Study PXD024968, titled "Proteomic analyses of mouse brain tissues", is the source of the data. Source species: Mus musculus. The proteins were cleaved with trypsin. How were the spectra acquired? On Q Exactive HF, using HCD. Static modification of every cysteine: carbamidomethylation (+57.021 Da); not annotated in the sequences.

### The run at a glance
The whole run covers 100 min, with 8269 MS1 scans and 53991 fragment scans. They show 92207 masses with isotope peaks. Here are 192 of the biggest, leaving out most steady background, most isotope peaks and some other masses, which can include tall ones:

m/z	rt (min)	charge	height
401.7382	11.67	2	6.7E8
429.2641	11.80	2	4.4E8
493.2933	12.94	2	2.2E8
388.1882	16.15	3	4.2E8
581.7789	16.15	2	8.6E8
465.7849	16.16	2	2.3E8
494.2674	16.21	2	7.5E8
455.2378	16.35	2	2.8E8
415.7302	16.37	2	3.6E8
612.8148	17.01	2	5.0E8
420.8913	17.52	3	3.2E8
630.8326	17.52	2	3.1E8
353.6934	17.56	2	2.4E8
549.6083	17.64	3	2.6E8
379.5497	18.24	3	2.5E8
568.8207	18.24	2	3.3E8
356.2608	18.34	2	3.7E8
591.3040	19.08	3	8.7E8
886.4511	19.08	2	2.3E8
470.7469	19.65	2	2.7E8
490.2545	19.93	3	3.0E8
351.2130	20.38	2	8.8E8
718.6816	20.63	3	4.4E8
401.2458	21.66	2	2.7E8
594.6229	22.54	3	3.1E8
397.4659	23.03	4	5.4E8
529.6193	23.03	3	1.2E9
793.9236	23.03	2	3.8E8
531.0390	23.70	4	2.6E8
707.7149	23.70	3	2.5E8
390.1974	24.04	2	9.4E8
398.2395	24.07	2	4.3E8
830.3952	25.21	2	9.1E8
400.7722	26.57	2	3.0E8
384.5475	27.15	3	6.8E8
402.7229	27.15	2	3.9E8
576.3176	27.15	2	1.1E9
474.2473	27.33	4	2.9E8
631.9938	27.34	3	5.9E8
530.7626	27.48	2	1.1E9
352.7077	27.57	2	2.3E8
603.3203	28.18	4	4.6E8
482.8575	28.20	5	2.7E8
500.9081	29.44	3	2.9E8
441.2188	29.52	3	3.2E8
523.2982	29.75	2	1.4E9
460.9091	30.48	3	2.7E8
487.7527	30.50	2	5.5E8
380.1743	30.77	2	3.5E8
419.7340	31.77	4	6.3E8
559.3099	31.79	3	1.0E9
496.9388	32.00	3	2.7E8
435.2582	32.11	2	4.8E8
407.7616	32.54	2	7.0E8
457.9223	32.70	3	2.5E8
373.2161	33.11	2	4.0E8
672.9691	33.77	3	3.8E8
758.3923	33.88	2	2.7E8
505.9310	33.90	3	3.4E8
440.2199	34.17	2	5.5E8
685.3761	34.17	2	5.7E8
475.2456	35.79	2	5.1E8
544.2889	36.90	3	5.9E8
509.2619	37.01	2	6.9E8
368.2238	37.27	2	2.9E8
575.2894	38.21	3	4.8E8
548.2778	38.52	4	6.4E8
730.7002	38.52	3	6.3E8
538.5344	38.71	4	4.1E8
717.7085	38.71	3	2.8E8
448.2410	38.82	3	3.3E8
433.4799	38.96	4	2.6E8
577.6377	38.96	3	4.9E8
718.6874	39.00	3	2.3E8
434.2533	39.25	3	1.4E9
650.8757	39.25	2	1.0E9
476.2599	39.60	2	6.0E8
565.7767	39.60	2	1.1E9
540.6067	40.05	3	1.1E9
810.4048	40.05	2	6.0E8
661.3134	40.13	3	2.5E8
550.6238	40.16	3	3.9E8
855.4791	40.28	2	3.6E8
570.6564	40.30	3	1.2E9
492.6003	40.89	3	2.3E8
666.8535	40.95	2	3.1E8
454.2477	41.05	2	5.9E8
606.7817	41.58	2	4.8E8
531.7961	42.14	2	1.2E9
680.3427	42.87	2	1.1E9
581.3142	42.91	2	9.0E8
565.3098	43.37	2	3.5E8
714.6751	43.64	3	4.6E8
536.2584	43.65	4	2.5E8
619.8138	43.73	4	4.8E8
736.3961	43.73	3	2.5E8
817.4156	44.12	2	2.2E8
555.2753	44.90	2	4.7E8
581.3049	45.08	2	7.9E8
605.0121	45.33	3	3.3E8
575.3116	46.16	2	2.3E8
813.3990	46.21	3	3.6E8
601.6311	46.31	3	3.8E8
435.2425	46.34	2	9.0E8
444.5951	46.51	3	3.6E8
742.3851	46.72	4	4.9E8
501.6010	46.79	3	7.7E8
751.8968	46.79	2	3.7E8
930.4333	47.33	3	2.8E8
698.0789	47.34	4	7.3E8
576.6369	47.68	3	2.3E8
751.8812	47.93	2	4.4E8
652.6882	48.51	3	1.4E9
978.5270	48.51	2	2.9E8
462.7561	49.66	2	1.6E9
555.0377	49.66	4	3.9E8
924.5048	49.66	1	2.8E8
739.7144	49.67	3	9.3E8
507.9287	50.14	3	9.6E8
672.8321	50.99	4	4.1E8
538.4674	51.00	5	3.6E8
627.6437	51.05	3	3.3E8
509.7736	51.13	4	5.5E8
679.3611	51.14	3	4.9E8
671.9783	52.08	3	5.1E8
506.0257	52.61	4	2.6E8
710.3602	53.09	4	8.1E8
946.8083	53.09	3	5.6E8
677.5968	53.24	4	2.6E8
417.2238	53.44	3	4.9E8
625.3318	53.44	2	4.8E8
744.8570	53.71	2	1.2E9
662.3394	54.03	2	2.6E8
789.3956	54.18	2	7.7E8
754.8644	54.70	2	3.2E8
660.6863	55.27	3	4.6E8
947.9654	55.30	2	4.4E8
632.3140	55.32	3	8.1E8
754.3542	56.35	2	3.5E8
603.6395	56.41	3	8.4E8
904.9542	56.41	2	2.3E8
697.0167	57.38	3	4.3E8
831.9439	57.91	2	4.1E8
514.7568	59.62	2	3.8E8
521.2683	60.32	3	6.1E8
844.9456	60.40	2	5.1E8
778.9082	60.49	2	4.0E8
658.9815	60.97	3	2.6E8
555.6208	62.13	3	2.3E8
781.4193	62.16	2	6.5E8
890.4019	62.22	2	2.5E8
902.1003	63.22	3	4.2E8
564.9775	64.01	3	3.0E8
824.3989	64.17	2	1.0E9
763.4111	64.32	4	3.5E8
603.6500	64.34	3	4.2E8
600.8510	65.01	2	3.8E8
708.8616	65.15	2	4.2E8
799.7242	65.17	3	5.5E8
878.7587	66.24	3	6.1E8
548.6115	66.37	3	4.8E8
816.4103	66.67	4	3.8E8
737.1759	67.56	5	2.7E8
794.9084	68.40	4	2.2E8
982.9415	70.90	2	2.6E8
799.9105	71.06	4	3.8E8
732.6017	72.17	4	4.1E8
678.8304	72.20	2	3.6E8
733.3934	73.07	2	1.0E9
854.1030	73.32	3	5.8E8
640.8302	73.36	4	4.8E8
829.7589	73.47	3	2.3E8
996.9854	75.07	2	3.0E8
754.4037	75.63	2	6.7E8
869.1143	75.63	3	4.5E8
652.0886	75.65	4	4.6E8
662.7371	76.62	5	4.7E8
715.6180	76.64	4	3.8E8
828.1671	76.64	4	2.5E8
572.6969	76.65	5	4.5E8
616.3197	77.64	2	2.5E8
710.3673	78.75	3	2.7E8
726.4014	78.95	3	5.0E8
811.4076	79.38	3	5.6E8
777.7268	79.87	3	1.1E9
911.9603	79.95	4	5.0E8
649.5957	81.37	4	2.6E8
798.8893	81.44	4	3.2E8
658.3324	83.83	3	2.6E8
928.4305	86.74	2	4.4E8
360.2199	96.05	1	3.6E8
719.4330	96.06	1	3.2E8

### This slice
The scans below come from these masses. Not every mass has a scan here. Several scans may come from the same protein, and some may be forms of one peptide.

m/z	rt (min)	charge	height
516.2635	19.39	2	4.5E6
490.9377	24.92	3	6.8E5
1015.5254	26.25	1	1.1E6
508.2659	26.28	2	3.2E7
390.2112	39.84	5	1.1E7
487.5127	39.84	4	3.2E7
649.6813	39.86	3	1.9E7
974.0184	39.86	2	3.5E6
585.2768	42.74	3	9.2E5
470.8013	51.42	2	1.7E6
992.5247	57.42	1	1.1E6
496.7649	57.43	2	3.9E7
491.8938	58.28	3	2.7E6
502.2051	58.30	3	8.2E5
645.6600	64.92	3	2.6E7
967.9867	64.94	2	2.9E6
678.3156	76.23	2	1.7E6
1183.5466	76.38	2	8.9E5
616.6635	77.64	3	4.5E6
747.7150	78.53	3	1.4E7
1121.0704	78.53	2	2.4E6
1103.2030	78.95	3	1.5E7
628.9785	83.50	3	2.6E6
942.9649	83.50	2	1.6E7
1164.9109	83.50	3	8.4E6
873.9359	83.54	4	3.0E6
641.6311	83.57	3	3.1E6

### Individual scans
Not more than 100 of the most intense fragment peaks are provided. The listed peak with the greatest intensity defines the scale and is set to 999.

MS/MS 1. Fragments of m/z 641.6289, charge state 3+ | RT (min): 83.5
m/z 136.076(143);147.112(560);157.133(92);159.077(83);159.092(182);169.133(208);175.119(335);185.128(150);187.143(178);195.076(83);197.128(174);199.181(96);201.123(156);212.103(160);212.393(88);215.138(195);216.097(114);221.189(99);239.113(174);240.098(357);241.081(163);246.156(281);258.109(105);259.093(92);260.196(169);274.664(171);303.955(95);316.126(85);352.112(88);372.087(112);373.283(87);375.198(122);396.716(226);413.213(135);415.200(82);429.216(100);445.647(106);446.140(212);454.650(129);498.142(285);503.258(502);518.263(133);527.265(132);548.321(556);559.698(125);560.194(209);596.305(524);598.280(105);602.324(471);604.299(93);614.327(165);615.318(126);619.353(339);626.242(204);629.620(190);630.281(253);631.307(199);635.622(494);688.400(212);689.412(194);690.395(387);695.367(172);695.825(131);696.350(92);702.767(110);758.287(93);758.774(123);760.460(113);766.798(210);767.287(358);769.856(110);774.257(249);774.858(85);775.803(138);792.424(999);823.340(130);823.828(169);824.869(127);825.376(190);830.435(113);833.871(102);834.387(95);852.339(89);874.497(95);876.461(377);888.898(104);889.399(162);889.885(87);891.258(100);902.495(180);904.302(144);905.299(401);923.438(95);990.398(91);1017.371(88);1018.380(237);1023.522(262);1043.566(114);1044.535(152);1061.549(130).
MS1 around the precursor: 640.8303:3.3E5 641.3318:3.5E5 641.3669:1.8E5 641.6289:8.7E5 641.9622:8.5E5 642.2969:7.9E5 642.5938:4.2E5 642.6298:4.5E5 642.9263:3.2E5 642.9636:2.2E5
Peptide matches:
1) QQEEEPEIDVWELLK plus a calcium ion in place of two protons (+37.947 Da), site not determined	very low, 35%
From: Myosin-binding protein C, slow-type (Mybpc1, A0A571BEN1), if the peptide is right
Marked peaks: 147.112 y1, 159.092 Imm-W, 187.143 y3++, 239.113 b2-H2O, 240.098 b2-NH3, 260.196 y2, 373.283 y3, 518.263 y8-H2O++, 527.265 y8++, 626.242 b5-H2O, 631.307 y10-H2O++, 635.622 precursor-H2O+++, 688.400 y5, 695.825 y11-H2O++, 824.869 y13-H2O++, 825.376 y13-H2O++ iso1, 833.871 y13++, 852.339 b7-H2O, 888.898 y14-H2O++, 889.399 y14-NH3++

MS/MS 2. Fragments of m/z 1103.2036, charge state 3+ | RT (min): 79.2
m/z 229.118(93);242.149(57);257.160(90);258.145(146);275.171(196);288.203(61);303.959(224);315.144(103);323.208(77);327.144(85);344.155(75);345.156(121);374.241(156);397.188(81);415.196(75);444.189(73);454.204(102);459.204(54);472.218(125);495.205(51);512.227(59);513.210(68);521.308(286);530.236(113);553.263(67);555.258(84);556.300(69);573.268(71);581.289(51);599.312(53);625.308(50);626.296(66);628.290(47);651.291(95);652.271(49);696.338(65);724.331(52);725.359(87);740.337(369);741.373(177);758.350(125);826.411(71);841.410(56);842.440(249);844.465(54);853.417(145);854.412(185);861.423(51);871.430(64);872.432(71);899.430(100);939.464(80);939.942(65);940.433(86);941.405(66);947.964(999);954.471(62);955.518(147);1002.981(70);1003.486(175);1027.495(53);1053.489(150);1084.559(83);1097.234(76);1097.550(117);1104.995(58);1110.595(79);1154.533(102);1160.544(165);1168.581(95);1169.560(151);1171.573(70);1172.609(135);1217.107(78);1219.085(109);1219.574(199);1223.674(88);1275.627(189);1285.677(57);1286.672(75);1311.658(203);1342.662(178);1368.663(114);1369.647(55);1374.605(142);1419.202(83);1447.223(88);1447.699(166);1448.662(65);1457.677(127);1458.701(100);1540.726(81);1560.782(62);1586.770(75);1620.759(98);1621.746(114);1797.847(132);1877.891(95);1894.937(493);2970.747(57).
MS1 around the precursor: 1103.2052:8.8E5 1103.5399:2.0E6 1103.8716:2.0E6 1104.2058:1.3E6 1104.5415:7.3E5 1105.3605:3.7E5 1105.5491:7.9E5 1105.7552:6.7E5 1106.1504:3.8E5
Peptide matches:
1) EVWGTNALVEWQPPKDDGNSEITGYFVQK	very high, 99%
From: Myosin-binding protein C, fast-type (Mybpc2, Q5XKE0)
Marked peaks: 229.118 b2, 257.160 y2-H2O, 258.145 y2-NH3, 275.171 y2, 315.144 internal WQ, 323.208 internal PPK, 327.144 internal WGT-H2O, 344.155 internal GTNA, 345.156 internal WGT, 374.241 y3, 397.188 b3-H2O, 415.196 b3, 444.189 internal EWQ, 454.204 b4-H2O, 472.218 b4, 521.308 y4, 553.263 internal PPKDD, 555.258 b5-H2O, 573.268 b5, 740.337 b7-H2O, 758.350 b7, 842.440 y7, 853.417 b8-H2O, 854.412 b8-NH3, 871.430 b8, 872.432 b8 iso1, 899.430 y16++, 939.464 y17-NH3++, 947.964 y17++, 955.518 y8, 1002.981 b18-H2O++, 1003.486 b18-NH3++, 1084.559 y9, 1160.544 y20-H2O++, 1169.560 y20++, 1219.085 y21++, 1275.627 y22++, 1342.662 y12, 1447.223 y26++, 1457.677 y13, 1458.701 b26-H2O++, 1797.847 y16, 1877.891 y17-NH3, 1894.937 y17

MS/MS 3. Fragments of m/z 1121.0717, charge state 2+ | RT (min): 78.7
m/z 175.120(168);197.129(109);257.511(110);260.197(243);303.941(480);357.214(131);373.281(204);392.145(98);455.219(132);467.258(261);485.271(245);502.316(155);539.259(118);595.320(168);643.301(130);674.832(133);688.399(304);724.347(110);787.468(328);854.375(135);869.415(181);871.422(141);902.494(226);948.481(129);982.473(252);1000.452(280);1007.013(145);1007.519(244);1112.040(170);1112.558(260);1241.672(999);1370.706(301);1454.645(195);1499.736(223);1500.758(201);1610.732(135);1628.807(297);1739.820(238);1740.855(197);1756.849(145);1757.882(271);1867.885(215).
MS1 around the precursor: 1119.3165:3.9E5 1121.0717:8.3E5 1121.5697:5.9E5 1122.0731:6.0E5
Peptide matches:
1) EVKQQEEEPEIDVWELLK	very high, 99%
From: Myosin-binding protein C, slow-type (Mybpc1, A0A571BEN1)
Marked peaks: 260.197 y2, 357.214 b3, 373.281 y3, 467.258 b4-H2O, 485.271 b4, 502.316 y4, 595.320 b5-H2O, 688.399 y5, 787.468 y6, 854.375 b7-NH3, 871.422 b7, 902.494 y7, 982.473 b16-H2O++, 1000.452 b8, 1007.013 y16++, 1007.519 y16++ iso1, 1112.040 precursor-H2O++, 1112.558 precursor-NH3++, 1241.672 y10, 1370.706 y11, 1454.645 b12, 1499.736 y12, 1628.807 y13, 1739.820 b14, 1756.849 y14, 1867.885 y15-NH3

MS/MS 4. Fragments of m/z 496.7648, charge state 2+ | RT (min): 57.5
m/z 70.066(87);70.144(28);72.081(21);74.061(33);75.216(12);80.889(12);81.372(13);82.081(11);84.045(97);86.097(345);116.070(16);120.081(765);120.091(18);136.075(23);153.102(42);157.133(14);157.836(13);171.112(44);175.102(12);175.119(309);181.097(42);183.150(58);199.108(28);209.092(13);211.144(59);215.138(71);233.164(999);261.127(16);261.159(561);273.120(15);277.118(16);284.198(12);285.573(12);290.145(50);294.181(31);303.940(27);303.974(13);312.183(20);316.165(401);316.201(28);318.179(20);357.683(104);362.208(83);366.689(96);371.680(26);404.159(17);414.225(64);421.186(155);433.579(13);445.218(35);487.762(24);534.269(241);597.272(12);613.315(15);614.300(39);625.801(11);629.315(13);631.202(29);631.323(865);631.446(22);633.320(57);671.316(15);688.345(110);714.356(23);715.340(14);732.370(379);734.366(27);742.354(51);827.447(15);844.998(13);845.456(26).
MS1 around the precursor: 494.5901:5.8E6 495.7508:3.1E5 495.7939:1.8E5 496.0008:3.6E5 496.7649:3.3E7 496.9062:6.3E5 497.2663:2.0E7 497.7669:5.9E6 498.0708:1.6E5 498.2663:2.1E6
Peptide matches:
1) FLTPLMDR	very high, 99%
From: Myosin-binding protein C, fast-type (Mybpc2, Q5XKE0)
Marked peaks: 70.066 Imm-P, 74.061 Imm-T, 86.097 Imm-L/I, 120.081 Imm-F, 171.112 internal TP-CO, 175.119 y1, 181.097 internal TP-H2O, 183.150 internal PL-CO, 199.108 internal TP, 211.144 internal PL, 215.138 internal LT, 233.164 a2, 261.159 b2, 273.120 y2-NH3, 290.145 y2, 316.165 y5++, 357.683 y6-H2O++, 362.208 b3, 366.689 y6++, 404.159 y3-NH3, 414.225 y7-H2O++, 421.186 y3, 487.762 precursor-H2O++, 534.269 y4, 613.315 y5-H2O, 614.300 y5-NH3, 631.323 y5, 714.356 y6-H2O, 715.340 y6-NH3, 732.370 y6, 827.447 y7-H2O, 845.456 y7

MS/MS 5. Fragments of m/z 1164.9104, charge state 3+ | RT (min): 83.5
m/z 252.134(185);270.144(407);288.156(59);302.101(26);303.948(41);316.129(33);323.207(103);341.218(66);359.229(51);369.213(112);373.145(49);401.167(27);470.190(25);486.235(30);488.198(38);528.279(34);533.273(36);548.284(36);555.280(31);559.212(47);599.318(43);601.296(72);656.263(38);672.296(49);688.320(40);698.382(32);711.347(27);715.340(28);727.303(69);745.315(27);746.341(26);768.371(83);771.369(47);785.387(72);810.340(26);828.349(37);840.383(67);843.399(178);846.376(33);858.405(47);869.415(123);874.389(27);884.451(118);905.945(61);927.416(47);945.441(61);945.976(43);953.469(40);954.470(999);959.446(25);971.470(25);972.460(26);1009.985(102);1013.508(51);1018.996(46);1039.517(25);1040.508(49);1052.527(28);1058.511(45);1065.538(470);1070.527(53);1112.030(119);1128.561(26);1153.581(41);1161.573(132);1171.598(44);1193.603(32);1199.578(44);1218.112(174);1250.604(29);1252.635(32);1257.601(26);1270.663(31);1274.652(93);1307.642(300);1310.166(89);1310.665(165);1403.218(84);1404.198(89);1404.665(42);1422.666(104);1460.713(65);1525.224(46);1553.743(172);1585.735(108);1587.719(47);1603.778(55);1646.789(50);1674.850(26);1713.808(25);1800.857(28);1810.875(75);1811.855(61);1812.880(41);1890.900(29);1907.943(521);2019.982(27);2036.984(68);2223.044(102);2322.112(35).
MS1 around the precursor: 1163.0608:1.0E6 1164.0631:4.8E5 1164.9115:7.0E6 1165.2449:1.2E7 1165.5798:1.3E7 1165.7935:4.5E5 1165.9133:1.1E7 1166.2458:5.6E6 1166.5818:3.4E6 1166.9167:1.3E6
Peptide matches:
1) VTSVGEDWAILVWEPPKYDGGQPVTGYLMER	very high, 99%
From: Myosin-binding protein C, fast-type (Mybpc2, Q5XKE0)
Marked peaks: 270.144 b3-H2O, 288.156 b3, 316.129 internal WE, 323.207 internal PPK, 369.213 b4-H2O, 401.167 internal VGED, 486.235 internal DWAI, 528.279 internal LVWE, 533.273 y9++, 548.284 y4, 555.280 b6-H2O, 601.296 internal PPKYD, 688.320 b7, 711.347 y5, 768.371 y6, 869.415 y7, 874.389 b8, 905.945 y16++, 927.416 b9-H2O, 945.441 b9, 945.976 b17-NH3++, 954.470 y17++, 1009.985 y18-H2O++, 1018.996 y18++, 1040.508 b10-H2O, 1058.511 b10, 1065.538 y9, 1112.030 y19++, 1153.581 b11-H2O, 1161.573 y20++, 1171.598 b11, 1193.603 y10, 1218.112 y21++, 1250.604 y11, 1252.635 b12-H2O, 1270.663 b12, 1274.652 y22++, 1307.642 y12, 1310.166 y23++, 1310.665 y23++ iso1, 1403.218 y24++, 1404.665 y13-H2O, 1422.666 y13, 1460.713 y25++, 1525.224 y26++, 1553.743 y27++, 1585.735 y14, 1646.789 y29++, 1713.808 y15, 1810.875 y16, 1890.900 y17-NH3, 1907.943 y17, 2019.982 y18-NH3, 2036.984 y18, 2223.044 y19, 2322.112 y20

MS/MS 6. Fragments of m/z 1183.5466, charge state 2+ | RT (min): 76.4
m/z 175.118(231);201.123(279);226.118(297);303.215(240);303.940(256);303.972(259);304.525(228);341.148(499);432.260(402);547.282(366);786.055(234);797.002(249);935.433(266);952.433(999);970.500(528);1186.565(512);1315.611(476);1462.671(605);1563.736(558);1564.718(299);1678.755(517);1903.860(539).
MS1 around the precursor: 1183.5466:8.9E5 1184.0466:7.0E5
Peptide matches:
1) ISFDPQDTFESEFYLDEKR	very high, 99%
From: Serine (or cysteine) peptidase inhibitor, clade A, member 3K (Serpina3k, A0A0R4J0I1) (or a close relative)
Marked peaks: 175.118 y1, 201.123 b2, 226.118 internal PQ, 303.215 y2, 432.260 y3, 547.282 y4, 952.433 y15++, 970.500 y7, 1186.565 y9, 1315.611 y10, 1462.671 y11, 1563.736 y12, 1678.755 y13, 1903.860 y15

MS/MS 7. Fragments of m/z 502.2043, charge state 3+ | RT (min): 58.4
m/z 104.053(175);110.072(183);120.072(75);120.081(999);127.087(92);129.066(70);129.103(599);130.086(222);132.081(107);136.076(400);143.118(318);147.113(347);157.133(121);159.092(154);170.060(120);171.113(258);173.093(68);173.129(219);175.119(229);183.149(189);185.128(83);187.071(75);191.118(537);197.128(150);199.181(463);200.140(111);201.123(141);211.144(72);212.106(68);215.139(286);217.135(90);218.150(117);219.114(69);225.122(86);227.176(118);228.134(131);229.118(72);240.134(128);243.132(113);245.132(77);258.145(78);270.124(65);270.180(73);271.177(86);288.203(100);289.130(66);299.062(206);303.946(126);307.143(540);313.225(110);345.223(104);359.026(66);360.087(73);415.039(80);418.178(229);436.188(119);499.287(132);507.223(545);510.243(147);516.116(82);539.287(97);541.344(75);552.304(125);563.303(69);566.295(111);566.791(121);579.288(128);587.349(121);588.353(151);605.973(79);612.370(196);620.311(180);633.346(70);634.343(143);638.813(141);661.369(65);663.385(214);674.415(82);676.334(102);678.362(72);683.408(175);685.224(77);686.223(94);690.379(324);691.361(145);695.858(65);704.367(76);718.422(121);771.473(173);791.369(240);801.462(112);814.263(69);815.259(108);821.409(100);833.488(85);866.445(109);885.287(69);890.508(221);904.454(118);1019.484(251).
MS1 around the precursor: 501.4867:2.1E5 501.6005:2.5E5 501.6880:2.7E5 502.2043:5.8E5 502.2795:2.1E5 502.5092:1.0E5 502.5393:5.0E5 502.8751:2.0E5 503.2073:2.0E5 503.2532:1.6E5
Peptide matches:
1) AFNELGEALAECK + an iron(III) ion in place of three protons (+52.911 Da) (site open)	high, 90%
From: Myosin-binding protein C, fast-type (Mybpc2, Q5XKE0)
Marked peaks: 120.081 Imm-F, 129.103 y1-H2O, 130.086 y1-NH3, 147.113 y1, 191.118 a2, 219.114 b2, 307.143 y2, 418.178 y3-H2O, 436.188 y3, 507.223 y4, 620.311 y5, 685.224 b6, 814.263 b7, 885.287 b8

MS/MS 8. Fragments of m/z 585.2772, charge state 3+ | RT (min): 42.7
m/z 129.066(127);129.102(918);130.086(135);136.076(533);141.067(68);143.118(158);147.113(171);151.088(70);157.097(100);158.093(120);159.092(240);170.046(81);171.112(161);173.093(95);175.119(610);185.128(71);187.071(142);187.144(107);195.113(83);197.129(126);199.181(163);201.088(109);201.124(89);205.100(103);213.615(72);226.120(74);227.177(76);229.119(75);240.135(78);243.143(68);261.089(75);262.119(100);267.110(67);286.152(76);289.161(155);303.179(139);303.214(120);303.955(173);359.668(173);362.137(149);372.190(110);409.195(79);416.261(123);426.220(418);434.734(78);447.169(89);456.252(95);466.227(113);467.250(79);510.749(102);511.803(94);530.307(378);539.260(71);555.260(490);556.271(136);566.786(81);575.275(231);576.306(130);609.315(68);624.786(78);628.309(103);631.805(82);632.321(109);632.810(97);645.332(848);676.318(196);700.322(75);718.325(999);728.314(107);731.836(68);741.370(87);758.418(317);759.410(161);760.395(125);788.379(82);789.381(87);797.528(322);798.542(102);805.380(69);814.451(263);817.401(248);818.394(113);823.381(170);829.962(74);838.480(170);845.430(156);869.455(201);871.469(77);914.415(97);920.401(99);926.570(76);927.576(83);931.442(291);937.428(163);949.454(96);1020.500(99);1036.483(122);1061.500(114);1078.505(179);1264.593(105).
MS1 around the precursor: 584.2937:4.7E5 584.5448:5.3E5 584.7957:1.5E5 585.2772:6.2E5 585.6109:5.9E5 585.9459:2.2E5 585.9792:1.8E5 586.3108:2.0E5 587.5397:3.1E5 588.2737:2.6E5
Peptide matches:
1) KTMEWFNVYEHNR	very high, 99%
From: Myosin-binding protein C, fast-type (Mybpc2, Q5XKE0)
Marked peaks: 136.076 Imm-Y, 158.093 y1-NH3, 159.092 Imm-W, 175.119 y1, 205.100 y3-NH3++, 213.615 y3++, 289.161 y2, 359.668 y5++, 362.137 internal TME, 409.195 y6++, 426.220 y3, 447.169 internal MEW, 466.227 y7++, 555.260 y4, 676.318 b5, 700.322 y5-H2O, 718.325 y5, 805.380 b6-H2O, 817.401 y6, 823.381 b6, 914.415 y7-NH3, 920.401 b7-NH3, 931.442 y7, 937.428 b7, 1036.483 b8, 1061.500 y8-NH3, 1078.505 y8, 1264.593 y9

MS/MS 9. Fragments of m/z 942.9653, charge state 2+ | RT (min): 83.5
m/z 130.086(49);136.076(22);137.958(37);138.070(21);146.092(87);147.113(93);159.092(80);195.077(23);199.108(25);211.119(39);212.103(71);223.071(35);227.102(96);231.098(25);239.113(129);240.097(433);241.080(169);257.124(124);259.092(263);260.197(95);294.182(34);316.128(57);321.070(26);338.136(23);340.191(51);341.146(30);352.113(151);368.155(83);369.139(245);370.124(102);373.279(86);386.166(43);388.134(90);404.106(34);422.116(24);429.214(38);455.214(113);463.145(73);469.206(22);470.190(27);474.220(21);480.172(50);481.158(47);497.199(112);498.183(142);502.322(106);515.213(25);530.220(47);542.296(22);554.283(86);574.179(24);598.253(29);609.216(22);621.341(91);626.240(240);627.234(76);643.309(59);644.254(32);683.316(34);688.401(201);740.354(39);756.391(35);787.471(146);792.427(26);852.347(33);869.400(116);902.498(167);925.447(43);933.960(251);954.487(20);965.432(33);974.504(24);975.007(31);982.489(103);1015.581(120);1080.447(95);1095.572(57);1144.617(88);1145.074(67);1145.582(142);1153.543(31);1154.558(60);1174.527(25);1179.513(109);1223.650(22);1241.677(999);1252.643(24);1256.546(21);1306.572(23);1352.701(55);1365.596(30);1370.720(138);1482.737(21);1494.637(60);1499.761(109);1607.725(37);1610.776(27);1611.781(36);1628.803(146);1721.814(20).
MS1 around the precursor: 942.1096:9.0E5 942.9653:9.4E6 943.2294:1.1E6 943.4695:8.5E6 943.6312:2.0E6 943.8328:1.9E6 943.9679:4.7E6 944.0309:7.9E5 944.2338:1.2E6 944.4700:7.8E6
Relative to scan 3, this peptide measures about 356.21 Da lighter. The peaks in common include scan 3's y4, y5, y6, y7, y10, y11, y12 and y13. Shifted by that mass: scan 3's b7 to 515.213 (b4 here), b8 to 644.254 (b5 here).
Peptide matches:
1) QQEEEPEIDVWELLK	very high, 99%
From: Myosin-binding protein C, slow-type (Mybpc1, A0A571BEN1)
Marked peaks: 130.086 y1-NH3, 147.113 y1, 159.092 Imm-W, 199.108 internal EP-CO, 227.102 internal EP, 231.098 internal EE-CO, 239.113 b2-H2O, 240.097 b2-NH3, 241.080 internal EE-H2O, 257.124 b2, 259.092 internal EE, 260.197 y2, 316.128 internal WE, 368.155 b3-H2O, 369.139 b3-NH3, 370.124 internal EEE-H2O, 373.279 y3, 386.166 b3, 388.134 internal EEE, 429.214 internal WEL, 455.214 internal PEID, 497.199 b4-H2O, 498.183 b4-NH3, 502.322 y4, 515.213 b4, 530.220 internal DVWE, 542.296 internal WELL, 554.283 internal PEIDV, 621.341 y10++, 626.240 b5-H2O, 644.254 b5, 688.401 y5, 787.471 y6, 902.498 y7, 933.960 precursor-H2O++, 1015.581 y8, 1080.447 b9-H2O, 1144.617 y9, 1179.513 b10-H2O, 1241.677 y10, 1352.701 y11-H2O, 1365.596 b11-H2O, 1370.720 y11, 1482.737 y12-NH3, 1494.637 b12-H2O, 1499.761 y12, 1607.725 b13-H2O, 1611.781 y13-NH3, 1628.803 y13

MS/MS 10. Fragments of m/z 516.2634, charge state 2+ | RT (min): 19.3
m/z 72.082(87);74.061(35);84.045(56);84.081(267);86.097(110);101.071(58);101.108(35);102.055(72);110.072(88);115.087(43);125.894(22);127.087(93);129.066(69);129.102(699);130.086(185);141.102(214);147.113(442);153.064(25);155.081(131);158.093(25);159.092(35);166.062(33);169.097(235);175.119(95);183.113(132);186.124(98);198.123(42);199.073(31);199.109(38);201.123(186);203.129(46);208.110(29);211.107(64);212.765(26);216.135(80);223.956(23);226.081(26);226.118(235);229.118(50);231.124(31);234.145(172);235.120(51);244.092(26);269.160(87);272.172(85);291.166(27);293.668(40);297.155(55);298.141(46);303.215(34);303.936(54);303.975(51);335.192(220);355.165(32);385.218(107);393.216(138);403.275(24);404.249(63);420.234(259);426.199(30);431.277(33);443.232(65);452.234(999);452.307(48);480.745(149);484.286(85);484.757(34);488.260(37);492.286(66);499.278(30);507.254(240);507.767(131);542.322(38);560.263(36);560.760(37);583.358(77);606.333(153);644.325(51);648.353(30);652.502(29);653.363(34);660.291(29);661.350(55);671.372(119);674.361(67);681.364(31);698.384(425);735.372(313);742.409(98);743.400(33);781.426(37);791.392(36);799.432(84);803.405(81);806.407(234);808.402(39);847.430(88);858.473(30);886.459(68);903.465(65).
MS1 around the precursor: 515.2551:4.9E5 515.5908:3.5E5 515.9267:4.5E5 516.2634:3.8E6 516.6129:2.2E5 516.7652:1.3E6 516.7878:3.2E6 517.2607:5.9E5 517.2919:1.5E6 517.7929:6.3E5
Peptide matches:
1) AGPAENVM[Oxidation]VK	very high, 99%
From: Myosin-binding protein C, fast-type (Mybpc2, Q5XKE0)
Marked peaks: 72.082 Imm-V, 84.045 Imm-E-H2O, 84.081 Imm-K-NH3, 101.071 a2, 101.108 Imm-K, 102.055 Imm-E, 129.066 b2, 129.102 y1-H2O, 130.086 y1-NH3, 147.113 y1, 198.123 a3, 208.110 b3-H2O, 226.118 b3, 269.160 a4, 297.155 b4, 298.141 internal PAE, 393.216 y3, 420.234 y8-CH4SO++, 426.199 b5, 443.232 y8-H2O++, 452.234 y8++, 480.745 y9++, 492.286 y4, 507.254 precursor-H2O++, 606.333 y5, 671.372 y6-CH4SO, 735.372 y6, 742.409 y7-CH4SO, 806.407 y7, 903.465 y8
Likely co-fragmented peptide: RLDVVDTSK (2+), giving 234.145 y2, 335.192 y3, 385.218 b3, 484.286 b4, 583.358 b5, 648.353 y6, 698.384 b6, 799.432 b7, 886.459 b8

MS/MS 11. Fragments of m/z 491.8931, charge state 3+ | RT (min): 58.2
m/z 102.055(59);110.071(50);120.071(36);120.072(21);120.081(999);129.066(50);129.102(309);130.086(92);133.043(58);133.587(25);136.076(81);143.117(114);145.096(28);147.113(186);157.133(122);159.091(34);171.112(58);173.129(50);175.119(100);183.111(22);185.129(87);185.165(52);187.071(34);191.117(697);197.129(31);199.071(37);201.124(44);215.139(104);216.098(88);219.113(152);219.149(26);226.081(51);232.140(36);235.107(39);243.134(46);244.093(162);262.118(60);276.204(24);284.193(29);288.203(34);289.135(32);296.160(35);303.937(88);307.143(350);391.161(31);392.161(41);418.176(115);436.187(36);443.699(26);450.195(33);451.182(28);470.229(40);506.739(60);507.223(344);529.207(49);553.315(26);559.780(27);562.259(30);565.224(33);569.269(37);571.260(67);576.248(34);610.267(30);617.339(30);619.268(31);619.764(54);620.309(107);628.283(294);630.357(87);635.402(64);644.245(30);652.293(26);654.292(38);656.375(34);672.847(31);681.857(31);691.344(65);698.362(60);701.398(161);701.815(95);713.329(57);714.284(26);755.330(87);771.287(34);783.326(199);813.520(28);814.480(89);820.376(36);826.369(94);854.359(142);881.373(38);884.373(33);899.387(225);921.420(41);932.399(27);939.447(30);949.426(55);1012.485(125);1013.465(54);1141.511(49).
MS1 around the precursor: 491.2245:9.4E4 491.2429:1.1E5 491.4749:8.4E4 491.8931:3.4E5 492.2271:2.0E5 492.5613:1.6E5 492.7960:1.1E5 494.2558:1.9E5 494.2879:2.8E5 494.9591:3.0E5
Peptide matches: none found

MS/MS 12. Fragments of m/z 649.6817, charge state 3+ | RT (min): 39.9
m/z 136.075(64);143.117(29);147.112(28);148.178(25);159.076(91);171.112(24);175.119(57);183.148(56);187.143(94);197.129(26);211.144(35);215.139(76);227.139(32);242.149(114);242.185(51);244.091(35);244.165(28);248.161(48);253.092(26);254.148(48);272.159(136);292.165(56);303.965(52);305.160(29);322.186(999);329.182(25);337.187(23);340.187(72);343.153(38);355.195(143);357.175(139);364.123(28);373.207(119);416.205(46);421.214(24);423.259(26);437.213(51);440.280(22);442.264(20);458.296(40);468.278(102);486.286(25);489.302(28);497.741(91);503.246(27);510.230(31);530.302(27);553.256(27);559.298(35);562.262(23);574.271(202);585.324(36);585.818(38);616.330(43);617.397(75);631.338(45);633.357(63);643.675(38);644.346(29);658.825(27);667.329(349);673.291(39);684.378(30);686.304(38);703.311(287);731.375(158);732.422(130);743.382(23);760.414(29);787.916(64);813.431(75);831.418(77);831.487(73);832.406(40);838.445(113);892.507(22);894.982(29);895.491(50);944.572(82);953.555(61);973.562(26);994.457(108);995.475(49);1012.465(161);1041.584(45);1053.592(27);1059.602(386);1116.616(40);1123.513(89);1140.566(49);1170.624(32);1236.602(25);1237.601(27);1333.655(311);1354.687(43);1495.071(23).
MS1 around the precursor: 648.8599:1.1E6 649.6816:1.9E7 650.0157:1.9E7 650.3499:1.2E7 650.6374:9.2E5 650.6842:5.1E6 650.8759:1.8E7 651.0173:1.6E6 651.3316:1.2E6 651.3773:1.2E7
Peptide matches:
1) TGITLKPLEYKEHDFR	very high, 99%
From: Myosin-binding protein C, fast-type (Mybpc2, Q5XKE0)
Marked peaks: 136.075 Imm-Y, 143.117 internal GI-CO, 159.076 b2, 171.112 internal GI, 175.119 y1, 183.148 internal PL-CO, 187.143 internal IT-CO, 197.129 internal IT-H2O, 211.144 internal PL, 215.139 internal IT, 242.185 internal LK, 244.165 a3, 253.092 internal HD, 254.148 b3-H2O, 272.159 b3, 292.165 internal YK, 305.160 y2-NH3, 322.186 y2, 340.187 internal PLE, 343.153 y5-H2O++, 355.195 b4-H2O, 373.207 b4, 416.205 y6++, 437.213 y3, 458.296 a5, 468.278 b5-H2O, 486.286 b5, 497.741 y7++, 503.246 internal PLEY, 510.230 internal KEHD, 553.256 y8-H2O++, 559.298 y13+++, 562.262 y8++, 574.271 y4, 643.675 precursor-H2O+++, 658.825 y10-NH3++, 667.329 y10++, 703.311 y5, 731.375 y11++, 787.916 y12++, 813.431 b14++, 831.418 y6, 838.445 y13++, 894.982 y14++, 895.491 y14++ iso1, 953.555 b9, 994.457 y7, 1116.616 b10, 1123.513 y8, 1236.602 y9, 1237.601 y9 iso1, 1333.655 y10

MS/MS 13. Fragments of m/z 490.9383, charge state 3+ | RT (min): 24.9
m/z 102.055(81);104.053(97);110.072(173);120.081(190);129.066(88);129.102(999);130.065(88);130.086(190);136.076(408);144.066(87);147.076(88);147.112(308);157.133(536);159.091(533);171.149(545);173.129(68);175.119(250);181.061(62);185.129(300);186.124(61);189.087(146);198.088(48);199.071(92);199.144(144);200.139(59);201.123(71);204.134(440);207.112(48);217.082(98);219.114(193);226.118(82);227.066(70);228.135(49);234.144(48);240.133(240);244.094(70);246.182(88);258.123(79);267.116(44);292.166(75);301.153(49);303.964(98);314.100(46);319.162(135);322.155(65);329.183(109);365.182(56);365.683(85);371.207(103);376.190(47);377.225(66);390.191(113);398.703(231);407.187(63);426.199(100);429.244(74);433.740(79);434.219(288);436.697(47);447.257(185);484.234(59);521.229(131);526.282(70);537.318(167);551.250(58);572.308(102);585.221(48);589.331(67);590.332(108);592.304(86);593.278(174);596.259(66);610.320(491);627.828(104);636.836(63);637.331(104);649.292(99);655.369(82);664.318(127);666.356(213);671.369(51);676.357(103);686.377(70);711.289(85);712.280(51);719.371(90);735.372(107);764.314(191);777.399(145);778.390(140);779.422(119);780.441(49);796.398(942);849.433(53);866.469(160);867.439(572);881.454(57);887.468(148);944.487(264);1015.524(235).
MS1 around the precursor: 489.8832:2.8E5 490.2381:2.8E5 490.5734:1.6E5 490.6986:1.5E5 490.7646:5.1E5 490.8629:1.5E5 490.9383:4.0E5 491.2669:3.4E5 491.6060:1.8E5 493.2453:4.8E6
Peptide matches:
1) VVEKAGPAENVMVK	very high, 99%
From: Myosin-binding protein C, fast-type (Mybpc2, Q5XKE0)
Marked peaks: 102.055 Imm-E, 104.053 Imm-M, 129.102 y1-H2O, 130.086 y1-NH3, 147.112 y1, 171.149 a2, 199.144 b2, 246.182 y2, 377.225 y3, 572.308 y11++, 590.332 y5, 627.828 y12-H2O++, 636.836 y12++, 686.377 y13++, 719.371 y6, 887.468 y8, 944.487 y9, 1015.524 y10

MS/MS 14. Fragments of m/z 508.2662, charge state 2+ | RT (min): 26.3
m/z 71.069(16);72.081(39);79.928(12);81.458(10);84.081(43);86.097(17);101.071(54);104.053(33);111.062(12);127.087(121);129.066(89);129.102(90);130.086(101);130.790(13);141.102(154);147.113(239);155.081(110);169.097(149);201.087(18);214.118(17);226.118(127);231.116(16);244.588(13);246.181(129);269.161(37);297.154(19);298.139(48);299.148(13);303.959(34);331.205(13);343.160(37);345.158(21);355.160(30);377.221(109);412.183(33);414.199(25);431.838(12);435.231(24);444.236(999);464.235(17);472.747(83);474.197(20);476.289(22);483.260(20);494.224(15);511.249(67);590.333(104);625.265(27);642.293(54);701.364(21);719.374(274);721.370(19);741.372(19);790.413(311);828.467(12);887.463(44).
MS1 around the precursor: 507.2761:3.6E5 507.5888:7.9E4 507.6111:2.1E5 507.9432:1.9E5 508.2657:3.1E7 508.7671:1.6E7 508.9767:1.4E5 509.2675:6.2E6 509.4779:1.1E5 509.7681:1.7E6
Relative to scan 10, the neutral mass is about 15.99 Da lighter. The peaks in common include that scan's b2, b3, b4 and y1. Moved by the same mass: scan 10's y3 to 377.221, y4 to 476.289, y5 to 590.333, y6 to 719.374, y7 to 790.413.
Peptide matches:
1) AGPAENVMVK	very high, 99%
From: Myosin-binding protein C, fast-type (Mybpc2, Q5XKE0)
Marked peaks: 72.081 Imm-V, 84.081 Imm-K-NH3, 101.071 a2, 104.053 Imm-M, 127.087 internal GP-CO, 129.066 b2, 129.102 y1-H2O, 130.086 y1-NH3, 141.102 internal PA-CO, 147.113 y1, 155.081 internal GP, 169.097 internal PA, 201.087 internal AE, 214.118 internal NV, 226.118 b3, 231.116 internal VM, 246.181 y2, 269.161 a4, 297.154 b4, 298.139 internal PAE, 343.160 internal ENV, 345.158 internal NVM, 355.160 internal GPAE, 377.221 y3, 412.183 internal PAEN, 414.199 internal AENV, 435.231 y8-H2O++, 444.236 y8++, 464.235 y9-NH3++, 472.747 y9++, 474.197 internal ENVM, 476.289 y4, 511.249 internal PAENV, 590.333 y5, 642.293 internal PAENVM, 701.364 y6-H2O, 719.374 y6, 790.413 y7, 887.463 y8

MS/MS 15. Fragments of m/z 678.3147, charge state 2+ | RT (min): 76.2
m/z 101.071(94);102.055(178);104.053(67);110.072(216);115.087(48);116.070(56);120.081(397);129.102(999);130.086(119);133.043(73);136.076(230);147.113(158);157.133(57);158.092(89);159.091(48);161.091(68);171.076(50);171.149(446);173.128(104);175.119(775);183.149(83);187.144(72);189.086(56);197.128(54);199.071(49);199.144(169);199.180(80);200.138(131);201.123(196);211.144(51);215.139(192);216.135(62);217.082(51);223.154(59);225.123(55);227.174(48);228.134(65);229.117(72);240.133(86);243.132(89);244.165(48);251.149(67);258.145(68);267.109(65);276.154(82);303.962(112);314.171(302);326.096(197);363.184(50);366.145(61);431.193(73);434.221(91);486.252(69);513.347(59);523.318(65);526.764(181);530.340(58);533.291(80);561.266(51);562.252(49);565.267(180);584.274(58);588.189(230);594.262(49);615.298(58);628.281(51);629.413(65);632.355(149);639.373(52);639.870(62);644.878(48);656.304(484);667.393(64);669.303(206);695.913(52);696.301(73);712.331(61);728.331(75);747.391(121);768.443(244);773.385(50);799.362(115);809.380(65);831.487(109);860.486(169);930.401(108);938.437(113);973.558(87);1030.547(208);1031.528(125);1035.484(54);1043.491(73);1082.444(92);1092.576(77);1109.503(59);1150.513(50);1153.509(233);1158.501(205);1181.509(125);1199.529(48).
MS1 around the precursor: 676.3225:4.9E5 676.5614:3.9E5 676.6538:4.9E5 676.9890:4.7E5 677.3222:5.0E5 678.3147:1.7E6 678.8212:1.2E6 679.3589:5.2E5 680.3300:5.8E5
Peptide matches:
1) TSDFDTVFFVR + a sodium ion in place of a proton (+21.982 Da) (site open)	high, 90%
From: Myosin-binding protein C, fast-type (Mybpc2, Q5XKE0)
Marked peaks: 120.081 Imm-F, 158.092 y1-NH3, 161.091 a2, 171.076 b2-H2O, 175.119 y1, 189.086 b2, 326.096 b3, 584.274 y9++, 588.189 b5, 667.393 y5, 669.303 precursor-H2O++, 768.443 y6, 1030.547 y8, 1082.444 b9, 1150.513 y9-NH3, 1153.509 a10, 1181.509 b10

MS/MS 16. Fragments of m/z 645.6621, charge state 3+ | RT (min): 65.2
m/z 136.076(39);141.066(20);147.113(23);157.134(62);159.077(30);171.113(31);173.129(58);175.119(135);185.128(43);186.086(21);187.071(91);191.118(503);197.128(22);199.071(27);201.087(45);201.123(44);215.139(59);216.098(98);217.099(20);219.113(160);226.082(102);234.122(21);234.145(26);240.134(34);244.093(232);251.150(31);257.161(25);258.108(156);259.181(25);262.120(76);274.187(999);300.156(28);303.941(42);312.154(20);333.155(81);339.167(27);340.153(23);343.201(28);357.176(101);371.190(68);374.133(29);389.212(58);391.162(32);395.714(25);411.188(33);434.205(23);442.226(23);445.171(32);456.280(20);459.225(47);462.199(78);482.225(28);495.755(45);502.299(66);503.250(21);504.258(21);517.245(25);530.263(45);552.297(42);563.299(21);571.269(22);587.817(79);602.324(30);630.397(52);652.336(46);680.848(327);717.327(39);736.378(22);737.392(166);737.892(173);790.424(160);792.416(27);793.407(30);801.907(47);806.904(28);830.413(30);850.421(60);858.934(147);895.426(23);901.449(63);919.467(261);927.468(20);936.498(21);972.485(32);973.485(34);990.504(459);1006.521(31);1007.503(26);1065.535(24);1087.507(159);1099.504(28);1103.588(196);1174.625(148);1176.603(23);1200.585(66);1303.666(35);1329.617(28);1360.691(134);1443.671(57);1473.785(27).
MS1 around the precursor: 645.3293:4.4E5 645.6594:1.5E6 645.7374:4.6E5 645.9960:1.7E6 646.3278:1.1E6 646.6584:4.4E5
Peptide matches:
1) AFNELGEALAECKLDVR	very high, 99%
From: Myosin-binding protein C, fast-type (Mybpc2, Q5XKE0)
Marked peaks: 157.134 internal AL-CO, 159.077 internal GE-CO, 171.113 internal LG, 175.119 y1, 185.128 internal AL, 187.071 internal GE, 191.118 a2, 201.087 internal EA, 216.098 internal NE-CO, 219.113 b2, 226.082 internal NE-H2O, 234.122 internal FN-CO, 244.093 internal NE, 257.161 y2-NH3, 258.108 internal GEA, 262.120 internal FN, 274.187 y2, 300.156 internal ELG, 333.155 b3, 339.167 internal NEL-H2O, 357.176 internal NEL, 371.190 internal LGEA, 389.212 y3, 391.162 internal FNE, 395.714 y6++, 434.205 a4, 445.171 b4-NH3, 456.280 internal KLDV, 462.199 b4, 495.755 y8++, 502.299 y4, 517.245 internal CKLD, 552.297 y9++, 587.817 y10++, 630.397 y5, 652.336 y11++, 680.848 y12++, 737.392 y13++, 737.892 y13++ iso1, 790.424 y6, 801.907 y14++, 850.421 y15-NH3++, 858.934 y15++, 901.449 y7-H2O, 919.467 y7, 972.485 y8-H2O, 973.485 y8-NH3, 990.504 y8, 1103.588 y9, 1174.625 y10, 1303.666 y11, 1360.691 y12, 1473.785 y13

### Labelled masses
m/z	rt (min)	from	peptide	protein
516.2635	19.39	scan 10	AGPAENVM[Oxidation]VK	Mybpc2
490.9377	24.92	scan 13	VVEKAGPAENVMVK	Mybpc2
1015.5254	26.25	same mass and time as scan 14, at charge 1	AGPAENVMVK	Mybpc2
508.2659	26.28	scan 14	AGPAENVMVK	Mybpc2
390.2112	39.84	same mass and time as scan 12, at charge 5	TGITLKPLEYKEHDFR	Mybpc2
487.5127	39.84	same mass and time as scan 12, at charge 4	TGITLKPLEYKEHDFR	Mybpc2
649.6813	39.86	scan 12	TGITLKPLEYKEHDFR	Mybpc2
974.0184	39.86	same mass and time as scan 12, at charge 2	TGITLKPLEYKEHDFR	Mybpc2
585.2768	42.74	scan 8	KTMEWFNVYEHNR	Mybpc2
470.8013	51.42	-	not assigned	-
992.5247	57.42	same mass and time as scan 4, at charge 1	FLTPLMDR	Mybpc2
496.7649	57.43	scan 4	FLTPLMDR	Mybpc2
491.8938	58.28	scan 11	not assigned	-
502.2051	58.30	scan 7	AFNELGEALAECK, carrying an iron(III) ion in place of three protons (+52.911 Da) at an undetermined site	Mybpc2
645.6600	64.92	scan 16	AFNELGEALAECKLDVR	Mybpc2
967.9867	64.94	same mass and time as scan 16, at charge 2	AFNELGEALAECKLDVR	Mybpc2
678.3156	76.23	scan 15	TSDFDTVFFVR plus a sodium ion in place of a proton (+21.982 Da), site not determined	Mybpc2
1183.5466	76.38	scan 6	ISFDPQDTFESEFYLDEKR	Serpina3k (or a close relative)
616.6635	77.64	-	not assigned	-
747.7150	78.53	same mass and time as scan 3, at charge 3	EVKQQEEEPEIDVWELLK	Mybpc1
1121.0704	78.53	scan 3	EVKQQEEEPEIDVWELLK	Mybpc1
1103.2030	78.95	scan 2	EVWGTNALVEWQPPKDDGNSEITGYFVQK	Mybpc2
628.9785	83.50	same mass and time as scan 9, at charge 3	QQEEEPEIDVWELLK	Mybpc1
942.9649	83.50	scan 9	QQEEEPEIDVWELLK	Mybpc1
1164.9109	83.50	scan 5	VTSVGEDWAILVWEPPKYDGGQPVTGYLMER	Mybpc2
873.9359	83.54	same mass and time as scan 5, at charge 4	VTSVGEDWAILVWEPPKYDGGQPVTGYLMER	Mybpc2
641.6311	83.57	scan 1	QQEEEPEIDVWELLK + a calcium ion in place of two protons (+37.947 Da) (site open) (only a guess)	Mybpc1, if the peptide is right

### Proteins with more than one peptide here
- Scans 2, 4, 5, 7, 8, 10, 12, 13, 14, 15 and 16: 10 peptides of Myosin-binding protein C, fast-type (Mybpc2, Q5XKE0). These scans cover residues 642-672, 885-895, 924-966, 970-982, 1025-1040, 1045-1052 and 1117-1133 of its 1136 residues.
- Scans 3 and 9: 2 peptides of Myosin-binding protein C, slow-type (Mybpc1, A0A571BEN1). These scans cover residues 185-202 of its 1139 residues. Scan 1 may belong here too.